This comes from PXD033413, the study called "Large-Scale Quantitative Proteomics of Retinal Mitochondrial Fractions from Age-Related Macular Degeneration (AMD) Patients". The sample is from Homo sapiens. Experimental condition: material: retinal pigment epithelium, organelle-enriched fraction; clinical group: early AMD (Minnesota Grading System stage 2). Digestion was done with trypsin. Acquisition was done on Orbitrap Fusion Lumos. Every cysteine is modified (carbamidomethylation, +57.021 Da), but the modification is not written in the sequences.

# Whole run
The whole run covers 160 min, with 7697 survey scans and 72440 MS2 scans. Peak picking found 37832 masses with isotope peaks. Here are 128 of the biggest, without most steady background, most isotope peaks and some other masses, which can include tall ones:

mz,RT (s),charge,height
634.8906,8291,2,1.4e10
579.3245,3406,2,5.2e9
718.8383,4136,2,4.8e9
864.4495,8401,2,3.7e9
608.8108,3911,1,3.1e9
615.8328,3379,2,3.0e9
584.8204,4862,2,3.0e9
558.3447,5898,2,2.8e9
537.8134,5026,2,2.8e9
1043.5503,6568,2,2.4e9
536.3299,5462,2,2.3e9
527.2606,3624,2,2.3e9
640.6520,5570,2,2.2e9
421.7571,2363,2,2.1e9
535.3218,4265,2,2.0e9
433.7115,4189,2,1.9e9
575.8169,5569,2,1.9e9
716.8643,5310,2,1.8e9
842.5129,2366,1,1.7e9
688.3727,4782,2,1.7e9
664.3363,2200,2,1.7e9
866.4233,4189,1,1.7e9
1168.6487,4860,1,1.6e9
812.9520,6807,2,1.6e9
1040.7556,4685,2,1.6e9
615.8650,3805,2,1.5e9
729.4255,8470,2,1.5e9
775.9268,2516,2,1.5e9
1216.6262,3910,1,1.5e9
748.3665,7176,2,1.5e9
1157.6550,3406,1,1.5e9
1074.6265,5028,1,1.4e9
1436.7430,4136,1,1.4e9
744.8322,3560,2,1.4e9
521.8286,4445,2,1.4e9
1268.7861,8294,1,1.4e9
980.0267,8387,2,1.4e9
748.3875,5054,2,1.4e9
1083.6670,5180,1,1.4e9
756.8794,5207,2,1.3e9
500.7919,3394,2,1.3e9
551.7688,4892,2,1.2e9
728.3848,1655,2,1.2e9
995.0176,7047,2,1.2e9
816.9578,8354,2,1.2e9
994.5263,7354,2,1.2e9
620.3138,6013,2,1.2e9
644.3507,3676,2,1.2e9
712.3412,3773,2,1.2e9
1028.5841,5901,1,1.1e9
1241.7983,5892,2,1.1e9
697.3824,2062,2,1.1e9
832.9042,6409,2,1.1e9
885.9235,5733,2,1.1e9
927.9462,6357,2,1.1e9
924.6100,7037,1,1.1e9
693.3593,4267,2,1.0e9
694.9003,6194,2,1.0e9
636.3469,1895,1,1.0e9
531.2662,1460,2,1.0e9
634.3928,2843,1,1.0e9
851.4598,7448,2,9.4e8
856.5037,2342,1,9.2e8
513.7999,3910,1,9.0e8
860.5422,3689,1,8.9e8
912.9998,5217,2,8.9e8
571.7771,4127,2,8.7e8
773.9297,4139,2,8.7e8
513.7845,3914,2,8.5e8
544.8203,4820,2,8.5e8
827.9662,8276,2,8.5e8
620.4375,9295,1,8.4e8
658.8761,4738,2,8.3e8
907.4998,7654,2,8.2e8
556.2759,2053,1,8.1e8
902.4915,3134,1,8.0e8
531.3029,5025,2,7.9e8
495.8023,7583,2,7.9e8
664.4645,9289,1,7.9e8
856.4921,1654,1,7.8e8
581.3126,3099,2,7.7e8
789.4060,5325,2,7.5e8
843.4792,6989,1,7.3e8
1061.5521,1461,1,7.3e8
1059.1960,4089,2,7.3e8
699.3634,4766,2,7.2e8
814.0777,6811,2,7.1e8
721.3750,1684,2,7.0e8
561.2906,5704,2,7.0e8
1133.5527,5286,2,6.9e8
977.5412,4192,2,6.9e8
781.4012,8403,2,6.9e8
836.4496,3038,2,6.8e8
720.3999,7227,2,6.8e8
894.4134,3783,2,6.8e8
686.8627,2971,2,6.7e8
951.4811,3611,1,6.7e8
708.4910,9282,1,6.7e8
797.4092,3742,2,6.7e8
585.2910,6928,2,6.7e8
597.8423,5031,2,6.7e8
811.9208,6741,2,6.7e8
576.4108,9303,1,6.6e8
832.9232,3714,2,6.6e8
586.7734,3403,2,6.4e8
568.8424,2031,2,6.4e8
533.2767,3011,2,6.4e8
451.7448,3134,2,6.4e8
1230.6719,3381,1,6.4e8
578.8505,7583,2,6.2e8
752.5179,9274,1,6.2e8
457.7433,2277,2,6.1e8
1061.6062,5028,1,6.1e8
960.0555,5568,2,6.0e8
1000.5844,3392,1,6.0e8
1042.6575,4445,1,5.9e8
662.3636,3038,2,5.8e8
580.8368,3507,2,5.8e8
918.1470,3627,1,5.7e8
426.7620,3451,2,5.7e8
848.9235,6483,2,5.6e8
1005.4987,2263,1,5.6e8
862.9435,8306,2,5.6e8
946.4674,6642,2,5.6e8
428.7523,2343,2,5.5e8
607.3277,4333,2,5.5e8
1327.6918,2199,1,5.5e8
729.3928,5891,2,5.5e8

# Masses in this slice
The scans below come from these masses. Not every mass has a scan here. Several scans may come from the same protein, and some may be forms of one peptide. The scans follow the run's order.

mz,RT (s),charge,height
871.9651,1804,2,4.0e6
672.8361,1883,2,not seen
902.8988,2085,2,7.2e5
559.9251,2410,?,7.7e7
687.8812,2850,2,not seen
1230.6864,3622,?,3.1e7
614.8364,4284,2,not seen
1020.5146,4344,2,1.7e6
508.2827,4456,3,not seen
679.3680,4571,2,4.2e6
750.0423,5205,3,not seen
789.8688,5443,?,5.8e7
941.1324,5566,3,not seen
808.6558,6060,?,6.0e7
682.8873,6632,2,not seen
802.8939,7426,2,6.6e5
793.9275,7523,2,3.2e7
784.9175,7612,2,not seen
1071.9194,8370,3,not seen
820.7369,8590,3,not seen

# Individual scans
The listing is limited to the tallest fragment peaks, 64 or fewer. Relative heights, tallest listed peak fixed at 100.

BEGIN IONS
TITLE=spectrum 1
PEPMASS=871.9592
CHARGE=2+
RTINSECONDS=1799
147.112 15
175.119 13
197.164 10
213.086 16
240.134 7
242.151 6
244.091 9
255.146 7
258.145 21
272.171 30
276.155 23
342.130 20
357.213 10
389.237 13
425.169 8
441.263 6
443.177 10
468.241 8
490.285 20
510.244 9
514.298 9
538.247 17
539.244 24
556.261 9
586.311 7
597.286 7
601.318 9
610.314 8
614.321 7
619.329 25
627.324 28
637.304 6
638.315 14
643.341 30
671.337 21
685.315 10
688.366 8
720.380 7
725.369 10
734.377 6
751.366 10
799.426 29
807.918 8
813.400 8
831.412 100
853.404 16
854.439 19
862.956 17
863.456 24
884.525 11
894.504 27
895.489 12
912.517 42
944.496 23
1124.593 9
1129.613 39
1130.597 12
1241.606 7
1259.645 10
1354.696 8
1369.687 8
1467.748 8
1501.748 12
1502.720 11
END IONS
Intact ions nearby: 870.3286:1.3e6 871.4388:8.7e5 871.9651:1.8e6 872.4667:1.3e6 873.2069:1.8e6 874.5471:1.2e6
Putative peptide: KIDQEGKIPDETLEK
Estimated probability: 0.99
Source protein: Complex I assembly factor ACAD9, mitochondrial (ACAD9, Q9H845)
Annotated peaks: 147.112 = y(1) | 276.155 = y(2) | 389.237 = y(3) | 490.285 = y(4) | 619.329 = y(5) | 831.412 = y(7) | 944.496 = y(8) | 1129.613 = y(10) | 1501.748 = y(13) | 751.366 = y(13)^2 | 807.918 = y(14)^2 | 357.213 = b(3) | 614.321 = b(5) | 671.337 = b(6) | 799.426 = b(7) | 912.517 = b(8) | 1124.593 = b(10) | 627.324 = b(11)^2 | 1354.696 = b(12) | 1467.748 = b(13) | 734.377 = b(13)^2 | 258.145 = y(2)-H2O | 601.318 = y(5)-H2O | 813.400 = y(7)-H2O | 1241.606 = y(11)-NH3 | 1369.687 = y(12)-NH3 | 468.241 = b(4)-NH3 | 597.286 = b(5)-NH3 | 894.504 = b(8)-H2O | 895.489 = b(8)-NH3 | 725.369 = b(13)-H2O^2 | 643.341 = a(6) | 884.525 = a(8) | 862.956 = precursor-H2O^2 | 863.456 = precursor-NH3^2 | 213.086 = internal PD | 244.091 = internal DQ | 342.130 = internal PDE | 443.177 = internal PDET | 556.261 = internal PDETL

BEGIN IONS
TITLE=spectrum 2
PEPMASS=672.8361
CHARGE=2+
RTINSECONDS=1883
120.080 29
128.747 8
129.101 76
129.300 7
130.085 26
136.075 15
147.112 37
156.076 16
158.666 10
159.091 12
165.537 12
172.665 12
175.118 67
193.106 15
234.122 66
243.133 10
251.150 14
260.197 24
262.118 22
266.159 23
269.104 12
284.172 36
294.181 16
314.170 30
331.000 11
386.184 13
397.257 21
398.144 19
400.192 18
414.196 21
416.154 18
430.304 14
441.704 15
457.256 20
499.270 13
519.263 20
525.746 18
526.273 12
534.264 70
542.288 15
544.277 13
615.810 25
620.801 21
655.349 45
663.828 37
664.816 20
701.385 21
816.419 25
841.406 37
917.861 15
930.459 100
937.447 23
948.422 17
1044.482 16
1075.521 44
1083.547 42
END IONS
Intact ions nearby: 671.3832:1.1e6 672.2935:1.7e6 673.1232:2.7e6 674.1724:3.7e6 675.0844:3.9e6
Putative peptide: NFGGKWEEIHK
Estimated probability: 0.99
Source protein: Sortilin (SORT1, Q99523)
Annotated peaks: 147.112 = y(1) | 284.172 = y(2) | 397.257 = y(3) | 655.349 = y(5) | 841.406 = y(6) | 1083.547 = y(9) | 542.288 = y(9)^2 | 615.810 = y(10)^2 | 262.118 = b(2) | 948.422 = b(8) | 129.101 = y(1)-H2O | 130.085 = y(1)-NH3 | 266.159 = y(2)-H2O | 1044.482 = b(9)-NH3 | 234.122 = a(2) | 663.828 = precursor-H2O^2 | 120.080 = immonium F | 159.091 = immonium W

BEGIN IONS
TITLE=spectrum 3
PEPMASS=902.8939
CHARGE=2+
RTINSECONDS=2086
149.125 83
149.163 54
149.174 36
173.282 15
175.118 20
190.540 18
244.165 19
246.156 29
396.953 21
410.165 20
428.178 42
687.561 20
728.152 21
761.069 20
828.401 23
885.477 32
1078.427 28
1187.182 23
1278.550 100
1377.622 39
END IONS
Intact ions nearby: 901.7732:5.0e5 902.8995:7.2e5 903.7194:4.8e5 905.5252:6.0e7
Putative peptide: SPNEVSLEQESEDDAR
Estimated probability: 0.90
Source protein: FERM, ARHGEF and pleckstrin domain-containing protein 2 (FARP2, O94887)
Annotated peaks: 175.118 = y(1) | 246.156 = y(2) | 1078.427 = y(9) | 1278.550 = y(11) | 1377.622 = y(12) | 428.178 = b(4) | 410.165 = b(4)-H2O

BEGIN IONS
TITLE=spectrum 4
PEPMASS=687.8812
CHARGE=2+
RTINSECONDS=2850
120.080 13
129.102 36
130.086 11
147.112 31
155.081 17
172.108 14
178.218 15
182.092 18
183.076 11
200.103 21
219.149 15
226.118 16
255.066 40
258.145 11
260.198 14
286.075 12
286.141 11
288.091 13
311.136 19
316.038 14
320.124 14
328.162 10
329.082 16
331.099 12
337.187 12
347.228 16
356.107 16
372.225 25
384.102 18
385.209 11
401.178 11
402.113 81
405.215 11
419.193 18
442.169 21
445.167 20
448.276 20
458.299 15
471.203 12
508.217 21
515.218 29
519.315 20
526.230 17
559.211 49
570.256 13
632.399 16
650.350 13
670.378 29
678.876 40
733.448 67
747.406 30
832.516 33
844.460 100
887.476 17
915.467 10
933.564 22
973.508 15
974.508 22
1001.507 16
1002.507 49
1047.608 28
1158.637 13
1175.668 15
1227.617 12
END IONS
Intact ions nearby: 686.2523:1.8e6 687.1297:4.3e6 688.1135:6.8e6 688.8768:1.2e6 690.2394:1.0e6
Putative peptide: QAQNTVTLATSIK
Estimated probability: 0.99
Source protein: Citramalyl-CoA lyase, mitochondrial (CLYBL, Q8N0X4)
Annotated peaks: 147.112 = y(1) | 260.198 = y(2) | 347.228 = y(3) | 448.276 = y(4) | 519.315 = y(5) | 632.399 = y(6) | 733.448 = y(7) | 832.516 = y(8) | 933.564 = y(9) | 1047.608 = y(10) | 1175.668 = y(11) | 200.103 = b(2) | 328.162 = b(3) | 129.102 = y(1)-H2O | 130.086 = y(1)-NH3 | 1158.637 = y(11)-NH3 | 182.092 = b(2)-H2O | 183.076 = b(2)-NH3 | 311.136 = b(3)-NH3 | 526.230 = b(5)-NH3 | 172.108 = a(2) | 678.876 = precursor-H2O^2
Looks chimeric with: VFDGIPPPYDKK/2 at m/z 688.37, with 419.193 = b(4) | 650.350 = y(5) | 747.406 = y(6) | 844.460 = y(7)

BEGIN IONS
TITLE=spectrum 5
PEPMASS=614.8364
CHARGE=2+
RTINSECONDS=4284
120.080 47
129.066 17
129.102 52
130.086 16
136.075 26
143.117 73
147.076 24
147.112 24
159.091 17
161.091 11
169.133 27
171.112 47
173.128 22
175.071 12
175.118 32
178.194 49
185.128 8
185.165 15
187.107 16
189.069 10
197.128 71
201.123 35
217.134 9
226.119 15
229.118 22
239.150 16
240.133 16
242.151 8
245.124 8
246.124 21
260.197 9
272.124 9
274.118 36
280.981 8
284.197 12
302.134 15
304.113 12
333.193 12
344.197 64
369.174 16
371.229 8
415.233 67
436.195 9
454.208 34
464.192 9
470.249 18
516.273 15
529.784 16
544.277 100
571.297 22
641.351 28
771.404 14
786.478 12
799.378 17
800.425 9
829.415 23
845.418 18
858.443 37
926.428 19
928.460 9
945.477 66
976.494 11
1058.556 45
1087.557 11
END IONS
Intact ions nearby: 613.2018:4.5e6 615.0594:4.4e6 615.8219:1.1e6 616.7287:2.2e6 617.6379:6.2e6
Putative peptide: AVLSSSLTHWK
Estimated probability: 0.99
Source protein: Ragulator complex protein LAMTOR1 (LAMTOR1, Q6IAA8)
Annotated peaks: 147.112 = y(1) | 333.193 = y(2) | 470.249 = y(3) | 571.297 = y(4) | 771.404 = y(6) | 858.443 = y(7) | 945.477 = y(8) | 1058.556 = y(9) | 529.784 = y(9)^2 | 171.112 = b(2) | 284.197 = b(3) | 371.229 = b(4) | 129.102 = y(1)-H2O | 130.086 = y(1)-NH3 | 928.460 = y(8)-NH3 | 143.117 = a(2) | 159.091 = immonium W

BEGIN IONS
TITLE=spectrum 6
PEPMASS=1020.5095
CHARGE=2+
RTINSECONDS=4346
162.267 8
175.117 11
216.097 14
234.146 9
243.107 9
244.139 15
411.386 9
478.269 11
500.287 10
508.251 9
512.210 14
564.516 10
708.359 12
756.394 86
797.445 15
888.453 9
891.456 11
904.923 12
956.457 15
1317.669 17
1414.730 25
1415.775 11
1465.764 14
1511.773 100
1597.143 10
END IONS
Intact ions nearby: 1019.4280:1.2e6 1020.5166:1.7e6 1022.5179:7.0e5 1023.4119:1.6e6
Putative peptide: NTNAGAPPGTAYQSPLPLS[+27.9949]R
Estimated probability: 0.30
Alternative assignments: NTNAGAPPGTAYQS[+27.9949]PLPLSR (0.05)
These differ only in where the modification sits.
Source protein: 2-oxoglutarate dehydrogenase complex component E1 (OGDH, Q02218), if the peptide is right
Annotated peaks for the first candidate: 175.117 = y(1) | 500.287 = y(4) | 797.445 = y(7) | 1317.669 = y(12) | 1414.730 = y(13) | 1511.773 = y(14) | 756.394 = y(14)^2 | 216.097 = b(2) | 512.210 = b(6)-NH3 | 243.107 = internal NAG

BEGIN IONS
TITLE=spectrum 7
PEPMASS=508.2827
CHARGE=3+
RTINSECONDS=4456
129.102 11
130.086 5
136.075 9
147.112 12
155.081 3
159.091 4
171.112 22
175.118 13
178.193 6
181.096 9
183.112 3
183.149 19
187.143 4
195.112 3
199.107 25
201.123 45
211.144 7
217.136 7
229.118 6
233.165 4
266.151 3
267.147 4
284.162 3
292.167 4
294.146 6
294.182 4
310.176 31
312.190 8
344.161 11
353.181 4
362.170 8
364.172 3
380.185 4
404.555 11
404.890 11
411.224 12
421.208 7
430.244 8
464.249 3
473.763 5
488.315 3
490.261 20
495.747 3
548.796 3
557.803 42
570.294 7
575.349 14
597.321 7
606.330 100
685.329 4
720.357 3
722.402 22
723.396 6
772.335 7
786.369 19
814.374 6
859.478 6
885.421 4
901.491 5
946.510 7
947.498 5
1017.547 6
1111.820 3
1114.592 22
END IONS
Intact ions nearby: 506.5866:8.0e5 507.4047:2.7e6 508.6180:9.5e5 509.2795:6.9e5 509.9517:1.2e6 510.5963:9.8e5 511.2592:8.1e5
Putative peptide: TPIPPASHFSLSLR
Estimated probability: 0.99
Source protein: Inositol polyphosphate 5-phosphatase K (INPP5K, Q9BT40)
Annotated peaks: 175.118 = y(1) | 488.315 = y(4) | 575.349 = y(5) | 859.478 = y(7) | 430.244 = y(7)^2 | 946.510 = y(8) | 473.763 = y(8)^2 | 1017.547 = y(9) | 1114.592 = y(10) | 557.803 = y(10)^2 | 606.330 = y(11)^2 | 404.555 = y(11)^3 | 199.107 = b(2) | 312.190 = b(3) | 548.796 = y(10)-H2O^2 | 597.321 = y(11)-H2O^2 | 181.096 = b(2)-H2O | 294.182 = b(3)-H2O | 171.112 = a(2) | 183.112 = internal SL-H2O | 183.149 = internal PI-CO | 195.112 = internal PP | 201.123 = internal SL | 211.144 = internal PI | 266.151 = internal PPA | 353.181 = internal PPAS | 404.890 = y(11)^3+i

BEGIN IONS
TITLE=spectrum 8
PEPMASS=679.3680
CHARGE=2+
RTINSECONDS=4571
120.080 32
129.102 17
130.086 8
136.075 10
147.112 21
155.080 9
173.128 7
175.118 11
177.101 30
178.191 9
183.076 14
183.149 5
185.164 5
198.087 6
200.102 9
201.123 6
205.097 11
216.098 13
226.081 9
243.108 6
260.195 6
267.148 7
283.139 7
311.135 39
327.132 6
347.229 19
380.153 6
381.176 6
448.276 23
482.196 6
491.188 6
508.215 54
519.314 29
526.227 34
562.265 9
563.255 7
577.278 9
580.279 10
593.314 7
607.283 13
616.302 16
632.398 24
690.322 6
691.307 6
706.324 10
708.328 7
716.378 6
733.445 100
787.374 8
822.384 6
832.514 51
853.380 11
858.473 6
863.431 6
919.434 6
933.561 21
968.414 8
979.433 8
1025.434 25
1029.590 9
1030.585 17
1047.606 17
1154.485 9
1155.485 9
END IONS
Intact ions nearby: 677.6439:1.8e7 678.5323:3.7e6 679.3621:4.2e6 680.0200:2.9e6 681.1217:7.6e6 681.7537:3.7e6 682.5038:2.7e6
Compared with scan 4, the neutral mass is about 17.03 Da lighter. Recurring here: scan 4's y(3), y(4), y(5), y(6), y(7), y(8), y(9) and y(10). Moved by the same mass: that scan's b(2) to 183.076, b(3) to 311.135.
Putative peptide: [-17.0265]-QAQNTVTLATSIK
Estimated probability: 0.99
Source protein: Citramalyl-CoA lyase, mitochondrial (CLYBL, Q8N0X4)
Annotated peaks: 147.112 = y(1) | 260.195 = y(2) | 347.229 = y(3) | 448.276 = y(4) | 519.314 = y(5) | 632.398 = y(6) | 733.445 = y(7) | 832.514 = y(8) | 933.561 = y(9) | 1047.606 = y(10) | 183.076 = b(2) | 311.135 = b(3) | 526.227 = b(5) | 129.102 = y(1)-H2O | 130.086 = y(1)-NH3 | 1029.590 = y(10)-H2O | 1030.585 = y(10)-NH3 | 508.215 = b(5)-H2O | 607.283 = b(6)-H2O | 708.328 = b(7)-H2O | 155.080 = a(2) | 283.139 = a(3) | 173.128 = internal TV-CO | 198.087 = internal NT-H2O | 200.102 = internal AQ | 201.123 = internal TV | 216.098 = internal NT | 243.108 = internal QN

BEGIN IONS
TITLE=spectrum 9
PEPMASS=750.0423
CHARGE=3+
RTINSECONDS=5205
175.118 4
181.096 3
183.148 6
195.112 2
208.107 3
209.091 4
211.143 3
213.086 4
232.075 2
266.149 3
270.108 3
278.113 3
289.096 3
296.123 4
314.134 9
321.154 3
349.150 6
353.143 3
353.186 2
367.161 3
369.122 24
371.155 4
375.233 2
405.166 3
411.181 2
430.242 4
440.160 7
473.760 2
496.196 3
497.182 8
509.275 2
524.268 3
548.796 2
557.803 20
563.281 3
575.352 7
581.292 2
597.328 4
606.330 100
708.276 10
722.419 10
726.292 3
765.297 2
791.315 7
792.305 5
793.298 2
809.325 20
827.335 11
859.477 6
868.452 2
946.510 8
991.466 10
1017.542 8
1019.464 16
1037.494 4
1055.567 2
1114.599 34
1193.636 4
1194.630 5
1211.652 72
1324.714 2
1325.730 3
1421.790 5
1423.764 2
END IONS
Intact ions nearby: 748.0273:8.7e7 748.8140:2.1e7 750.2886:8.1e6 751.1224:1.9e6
Against scan 7, this peptide measures about 725.28 Da heavier. Recurring here: scan 7's y(7), y(7)^2, y(8), y(8)^2, y(9), y(10), y(10)^2 and y(11)^2.
Putative peptide: QPCAGPDTPIPPASHFSLSLR
Estimated probability: 0.99
Source protein: Inositol polyphosphate 5-phosphatase K (INPP5K, Q9BT40)
Annotated peaks: 175.118 = y(1) | 375.233 = y(3) | 575.352 = y(5) | 722.419 = y(6) | 859.477 = y(7) | 430.242 = y(7)^2 | 946.510 = y(8) | 473.760 = y(8)^2 | 1017.542 = y(9) | 509.275 = y(9)^2 | 1114.599 = y(10) | 557.803 = y(10)^2 | 1211.652 = y(11) | 606.330 = y(11)^2 | 1421.790 = y(13) | 726.292 = b(7) | 827.335 = b(8) | 548.796 = y(10)-H2O^2 | 1193.636 = y(11)-H2O | 1194.630 = y(11)-NH3 | 597.328 = y(11)-H2O^2 | 208.107 = b(2)-H2O | 209.091 = b(2)-NH3 | 369.122 = b(3)-NH3 | 440.160 = b(4)-NH3 | 496.196 = b(5)-H2O | 497.182 = b(5)-NH3 | 708.276 = b(7)-H2O | 809.325 = b(8)-H2O | 1019.464 = b(10)-H2O | 183.148 = internal PI-CO | 195.112 = internal PP | 211.143 = internal PI | 213.086 = internal PD | 232.075 = internal CA | 266.149 = internal PPA | 270.108 = internal GPD | 289.096 = internal CAG | 296.123 = internal PDT-H2O | 314.134 = internal PDT | 371.155 = internal GPDT | 524.268 = internal PDTPI

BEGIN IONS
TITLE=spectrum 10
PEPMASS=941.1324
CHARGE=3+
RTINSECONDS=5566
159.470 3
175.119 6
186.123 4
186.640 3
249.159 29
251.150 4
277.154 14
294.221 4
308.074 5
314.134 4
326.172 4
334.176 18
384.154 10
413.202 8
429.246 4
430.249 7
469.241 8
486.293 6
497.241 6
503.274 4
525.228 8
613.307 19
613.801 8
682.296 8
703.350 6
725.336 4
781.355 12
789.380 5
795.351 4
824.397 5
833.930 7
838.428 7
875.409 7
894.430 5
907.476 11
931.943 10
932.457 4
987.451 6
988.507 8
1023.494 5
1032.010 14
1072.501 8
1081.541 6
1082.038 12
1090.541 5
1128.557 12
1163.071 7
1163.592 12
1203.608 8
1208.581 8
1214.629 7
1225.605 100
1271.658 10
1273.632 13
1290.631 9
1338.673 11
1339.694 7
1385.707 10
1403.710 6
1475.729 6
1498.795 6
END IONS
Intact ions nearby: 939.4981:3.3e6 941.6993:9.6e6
Putative peptide: LYGYYVSIINCHLPPHISNNYQR
Estimated probability: 0.99
Source protein: Inositol polyphosphate 5-phosphatase K (INPP5K, Q9BT40)
Annotated peaks: 175.119 = y(1) | 781.355 = y(6) | 894.430 = y(7) | 1128.557 = y(9) | 1225.605 = y(10) | 613.307 = y(10)^2 | 1338.673 = y(11) | 1475.729 = y(12) | 875.409 = y(14)^2 | 931.943 = y(15)^2 | 988.507 = y(16)^2 | 1032.010 = y(17)^2 | 1081.541 = y(18)^2 | 1163.071 = y(19)^2 | 277.154 = b(2) | 334.176 = b(3) | 497.241 = b(4) | 1208.581 = y(10)-NH3 | 1023.494 = y(17)-NH3^2 | 838.428 = b(14)-H2O^2 | 249.159 = a(2) | 469.241 = a(4) | 251.150 = internal HL | 384.154 = internal YGY | 1082.038 = y(18)^2+i

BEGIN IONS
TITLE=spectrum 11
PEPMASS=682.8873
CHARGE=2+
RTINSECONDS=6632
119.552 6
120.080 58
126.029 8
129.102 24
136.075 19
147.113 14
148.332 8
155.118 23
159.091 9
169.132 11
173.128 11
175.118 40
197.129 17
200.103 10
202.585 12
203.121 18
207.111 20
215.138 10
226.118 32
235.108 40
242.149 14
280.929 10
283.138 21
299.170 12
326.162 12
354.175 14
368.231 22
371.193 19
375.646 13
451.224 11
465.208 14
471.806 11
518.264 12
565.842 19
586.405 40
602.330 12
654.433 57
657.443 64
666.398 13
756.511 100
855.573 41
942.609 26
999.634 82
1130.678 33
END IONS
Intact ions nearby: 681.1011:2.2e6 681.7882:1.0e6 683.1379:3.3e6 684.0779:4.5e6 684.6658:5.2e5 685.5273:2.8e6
Putative peptide: FSMGSVVAGLLKR
Estimated probability: 0.99
Source protein: Complex I assembly factor ACAD9, mitochondrial (ACAD9, Q9H845)
Annotated peaks: 175.118 = y(1) | 586.405 = y(5) | 657.443 = y(6) | 756.511 = y(7) | 855.573 = y(8) | 942.609 = y(9) | 471.806 = y(9)^2 | 999.634 = y(10) | 1130.678 = y(11) | 565.842 = y(11)^2 | 235.108 = b(2) | 207.111 = a(2) | 242.149 = internal AGL | 120.080 = immonium F

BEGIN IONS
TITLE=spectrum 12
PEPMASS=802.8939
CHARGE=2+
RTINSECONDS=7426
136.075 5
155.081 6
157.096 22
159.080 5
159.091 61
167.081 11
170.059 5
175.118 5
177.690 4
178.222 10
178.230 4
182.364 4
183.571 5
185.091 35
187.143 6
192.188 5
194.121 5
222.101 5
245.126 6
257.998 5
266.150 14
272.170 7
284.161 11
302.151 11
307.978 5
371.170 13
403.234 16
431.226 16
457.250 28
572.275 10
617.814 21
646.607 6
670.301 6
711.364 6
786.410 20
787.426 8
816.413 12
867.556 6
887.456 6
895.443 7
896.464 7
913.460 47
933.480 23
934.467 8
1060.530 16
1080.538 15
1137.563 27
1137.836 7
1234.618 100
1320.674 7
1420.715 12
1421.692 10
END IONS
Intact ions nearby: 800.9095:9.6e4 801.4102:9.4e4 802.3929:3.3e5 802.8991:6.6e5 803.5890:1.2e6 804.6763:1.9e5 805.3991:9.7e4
Putative peptide: SPWPGFFTLDGQPR
Estimated probability: 0.99
Source protein: 2-oxoglutarate dehydrogenase complex component E1 (OGDH, Q02218)
Annotated peaks: 175.118 = y(1) | 272.170 = y(2) | 457.250 = y(4) | 572.275 = y(5) | 786.410 = y(7) | 933.480 = y(8) | 1080.538 = y(9) | 1137.563 = y(10) | 1234.618 = y(11) | 617.814 = y(11)^2 | 1420.715 = y(12) | 185.091 = b(2) | 371.170 = b(3) | 167.081 = b(2)-H2O | 157.096 = a(2) | 155.081 = internal PG | 302.151 = internal PGF | 159.091 = immonium W

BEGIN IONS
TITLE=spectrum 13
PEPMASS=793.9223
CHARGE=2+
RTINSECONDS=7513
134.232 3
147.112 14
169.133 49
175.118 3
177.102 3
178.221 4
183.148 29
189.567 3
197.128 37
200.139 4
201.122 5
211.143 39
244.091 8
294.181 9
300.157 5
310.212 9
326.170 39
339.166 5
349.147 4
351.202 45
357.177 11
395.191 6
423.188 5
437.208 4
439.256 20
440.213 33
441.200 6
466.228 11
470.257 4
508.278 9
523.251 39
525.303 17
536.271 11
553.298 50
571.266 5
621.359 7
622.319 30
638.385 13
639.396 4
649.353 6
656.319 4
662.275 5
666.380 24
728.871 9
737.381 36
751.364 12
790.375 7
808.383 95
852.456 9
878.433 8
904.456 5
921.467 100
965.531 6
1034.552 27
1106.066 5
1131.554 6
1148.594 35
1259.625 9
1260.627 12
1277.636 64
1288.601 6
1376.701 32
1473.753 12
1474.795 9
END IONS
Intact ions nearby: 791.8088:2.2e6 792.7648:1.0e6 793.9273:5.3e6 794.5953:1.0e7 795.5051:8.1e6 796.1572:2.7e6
Putative peptide: IPVENILGEVGDGFK
Estimated probability: 0.99
Source protein: Complex I assembly factor ACAD9, mitochondrial (ACAD9, Q9H845)
Annotated peaks: 147.112 = y(1) | 294.181 = y(2) | 351.202 = y(3) | 466.228 = y(4) | 523.251 = y(5) | 622.319 = y(6) | 751.364 = y(7) | 808.383 = y(8) | 921.467 = y(9) | 1034.552 = y(10) | 1148.594 = y(11) | 1277.636 = y(12) | 1376.701 = y(13) | 1473.753 = y(14) | 737.381 = y(14)^2 | 211.143 = b(2) | 310.212 = b(3) | 439.256 = b(4) | 553.298 = b(5) | 666.380 = b(6) | 965.531 = b(9) | 790.375 = y(8)-H2O | 1259.625 = y(12)-H2O | 728.871 = y(14)-NH3^2 | 536.271 = b(5)-NH3 | 649.353 = b(6)-NH3 | 183.148 = a(2) | 525.303 = a(5) | 638.385 = a(6) | 169.133 = internal PV-CO | 197.128 = internal PV | 244.091 = internal EN | 300.157 = internal LGE | 326.170 = internal PVE | 339.166 = internal ENI-H2O | 357.177 = internal ENI | 440.213 = internal PVEN | 1260.627 = y(12)-H2O+i

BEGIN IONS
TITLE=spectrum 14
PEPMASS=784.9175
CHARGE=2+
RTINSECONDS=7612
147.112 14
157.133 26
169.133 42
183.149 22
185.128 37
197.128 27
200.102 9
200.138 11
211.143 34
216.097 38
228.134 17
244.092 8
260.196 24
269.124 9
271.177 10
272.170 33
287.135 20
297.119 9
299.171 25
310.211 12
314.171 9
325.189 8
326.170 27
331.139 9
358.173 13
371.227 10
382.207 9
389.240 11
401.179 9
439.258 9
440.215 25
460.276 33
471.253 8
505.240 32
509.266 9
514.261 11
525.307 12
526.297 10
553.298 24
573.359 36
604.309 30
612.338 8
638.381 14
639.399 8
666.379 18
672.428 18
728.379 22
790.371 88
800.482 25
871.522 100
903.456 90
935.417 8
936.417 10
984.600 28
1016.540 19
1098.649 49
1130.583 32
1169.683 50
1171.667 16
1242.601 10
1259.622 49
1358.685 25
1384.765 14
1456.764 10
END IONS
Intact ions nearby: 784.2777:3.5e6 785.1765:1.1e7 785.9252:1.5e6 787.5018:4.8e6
Relative to scan 13, this peptide measures about 18.01 Da lighter. The peaks in common include scan 13's b(2), b(3), b(4), b(5), b(6) and y(1). Moved by the same mass: that scan's y(5) to 505.240, y(6) to 604.309, y(8) to 790.371, y(9) to 903.456, y(10) to 1016.540.
Putative peptide: IPVENILGEVGD[-18.0106]GFK
Estimated probability: 0.85
Source protein: Complex I assembly factor ACAD9, mitochondrial (ACAD9, Q9H845)
Annotated peaks: 147.112 = y(1) | 505.240 = y(5) | 604.309 = y(6) | 790.371 = y(8) | 903.456 = y(9) | 1016.540 = y(10) | 1130.583 = y(11) | 1259.622 = y(12) | 1358.685 = y(13) | 728.379 = y(14)^2 | 211.143 = b(2) | 310.211 = b(3) | 439.258 = b(4) | 553.298 = b(5) | 666.379 = b(6) | 358.173 = y(7)-H2O^2 | 1242.601 = y(12)-NH3 | 183.149 = a(2) | 326.170 = internal PVE | 440.215 = internal PVEN

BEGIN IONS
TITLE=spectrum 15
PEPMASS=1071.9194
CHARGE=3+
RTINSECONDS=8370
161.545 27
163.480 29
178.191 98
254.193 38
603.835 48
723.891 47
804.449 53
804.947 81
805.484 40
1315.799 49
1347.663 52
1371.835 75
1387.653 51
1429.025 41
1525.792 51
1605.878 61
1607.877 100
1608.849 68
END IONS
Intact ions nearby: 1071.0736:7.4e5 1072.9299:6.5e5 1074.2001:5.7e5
Putative peptide: RLSIHVVTWNVASAAPPLDLSDLLQLNNR isolated at M+1
Estimated probability: 0.55
Source protein: Inositol polyphosphate 5-phosphatase K (INPP5K, Q9BT40), if the peptide is right
Annotated peaks: 1607.877 = y(14) | 804.449 = y(14)^2 | 603.835 = b(10)^2 | 1605.878 = b(15) | 723.891 = b(13)-NH3^2 | 804.947 = y(14)^2+i

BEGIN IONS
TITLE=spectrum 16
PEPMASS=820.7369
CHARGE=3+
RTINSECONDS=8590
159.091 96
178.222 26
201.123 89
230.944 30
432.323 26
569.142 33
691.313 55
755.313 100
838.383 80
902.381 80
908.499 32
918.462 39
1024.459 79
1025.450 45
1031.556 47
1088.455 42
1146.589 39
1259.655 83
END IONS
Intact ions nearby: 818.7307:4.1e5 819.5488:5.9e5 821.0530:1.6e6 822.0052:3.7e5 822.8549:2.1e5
Putative peptide: DIPNILDHDLIIWFGDM[+15.9949]NFR
Estimated probability: 0.90
Source protein: Inositol polyphosphate 5-phosphatase K (INPP5K, Q9BT40)
Annotated peaks: 755.313 = y(6) | 902.381 = y(7) | 1088.455 = y(8) | 918.462 = b(8) | 1146.589 = b(10) | 1259.655 = b(11) | 691.313 = y(6)-CH4SO | 838.383 = y(7)-CH4SO | 1024.459 = y(8)-CH4SO | 201.123 = a(2) | 159.091 = immonium W

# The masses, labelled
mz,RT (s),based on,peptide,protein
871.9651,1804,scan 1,KIDQEGKIPDETLEK,ACAD9
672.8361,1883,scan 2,NFGGKWEEIHK,SORT1
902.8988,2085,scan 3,SPNEVSLEQESEDDAR,FARP2
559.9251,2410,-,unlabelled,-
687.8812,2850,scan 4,QAQNTVTLATSIK,CLYBL
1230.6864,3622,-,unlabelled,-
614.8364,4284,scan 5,AVLSSSLTHWK,LAMTOR1
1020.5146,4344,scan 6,NTNAGAPPGTAYQSPLPLS[+27.9949]R (only a guess),"OGDH, if the peptide is right"
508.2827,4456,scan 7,TPIPPASHFSLSLR,INPP5K
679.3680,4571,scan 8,[-17.0265]-QAQNTVTLATSIK,CLYBL
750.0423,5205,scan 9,QPCAGPDTPIPPASHFSLSLR,INPP5K
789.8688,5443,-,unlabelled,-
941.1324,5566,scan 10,LYGYYVSIINCHLPPHISNNYQR,INPP5K
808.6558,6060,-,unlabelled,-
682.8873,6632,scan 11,FSMGSVVAGLLKR,ACAD9
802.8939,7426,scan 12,SPWPGFFTLDGQPR,OGDH
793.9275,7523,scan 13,IPVENILGEVGDGFK,ACAD9
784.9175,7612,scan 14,IPVENILGEVGD[-18.0106]GFK,ACAD9
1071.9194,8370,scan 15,RLSIHVVTWNVASAAPPLDLSDLLQLNNR isolated at M+1 (uncertain),"INPP5K, if the peptide is right"
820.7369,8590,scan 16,DIPNILDHDLIIWFGDM[+15.9949]NFR,INPP5K

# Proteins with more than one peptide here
- Scans 1, 11, 13 and 14: 3 peptides of Complex I assembly factor ACAD9, mitochondrial (ACAD9, Q9H845). These scans cover residues 86-100, 280-294 and 305-317 of its 621 residues.
- Scans 7, 9, 10 and 16: 4 peptides of Inositol polyphosphate 5-phosphatase K (INPP5K, Q9BT40). These scans cover residues 138-160, 177-196 and 278-298 of its 448 residues. Scan 15 may belong here too.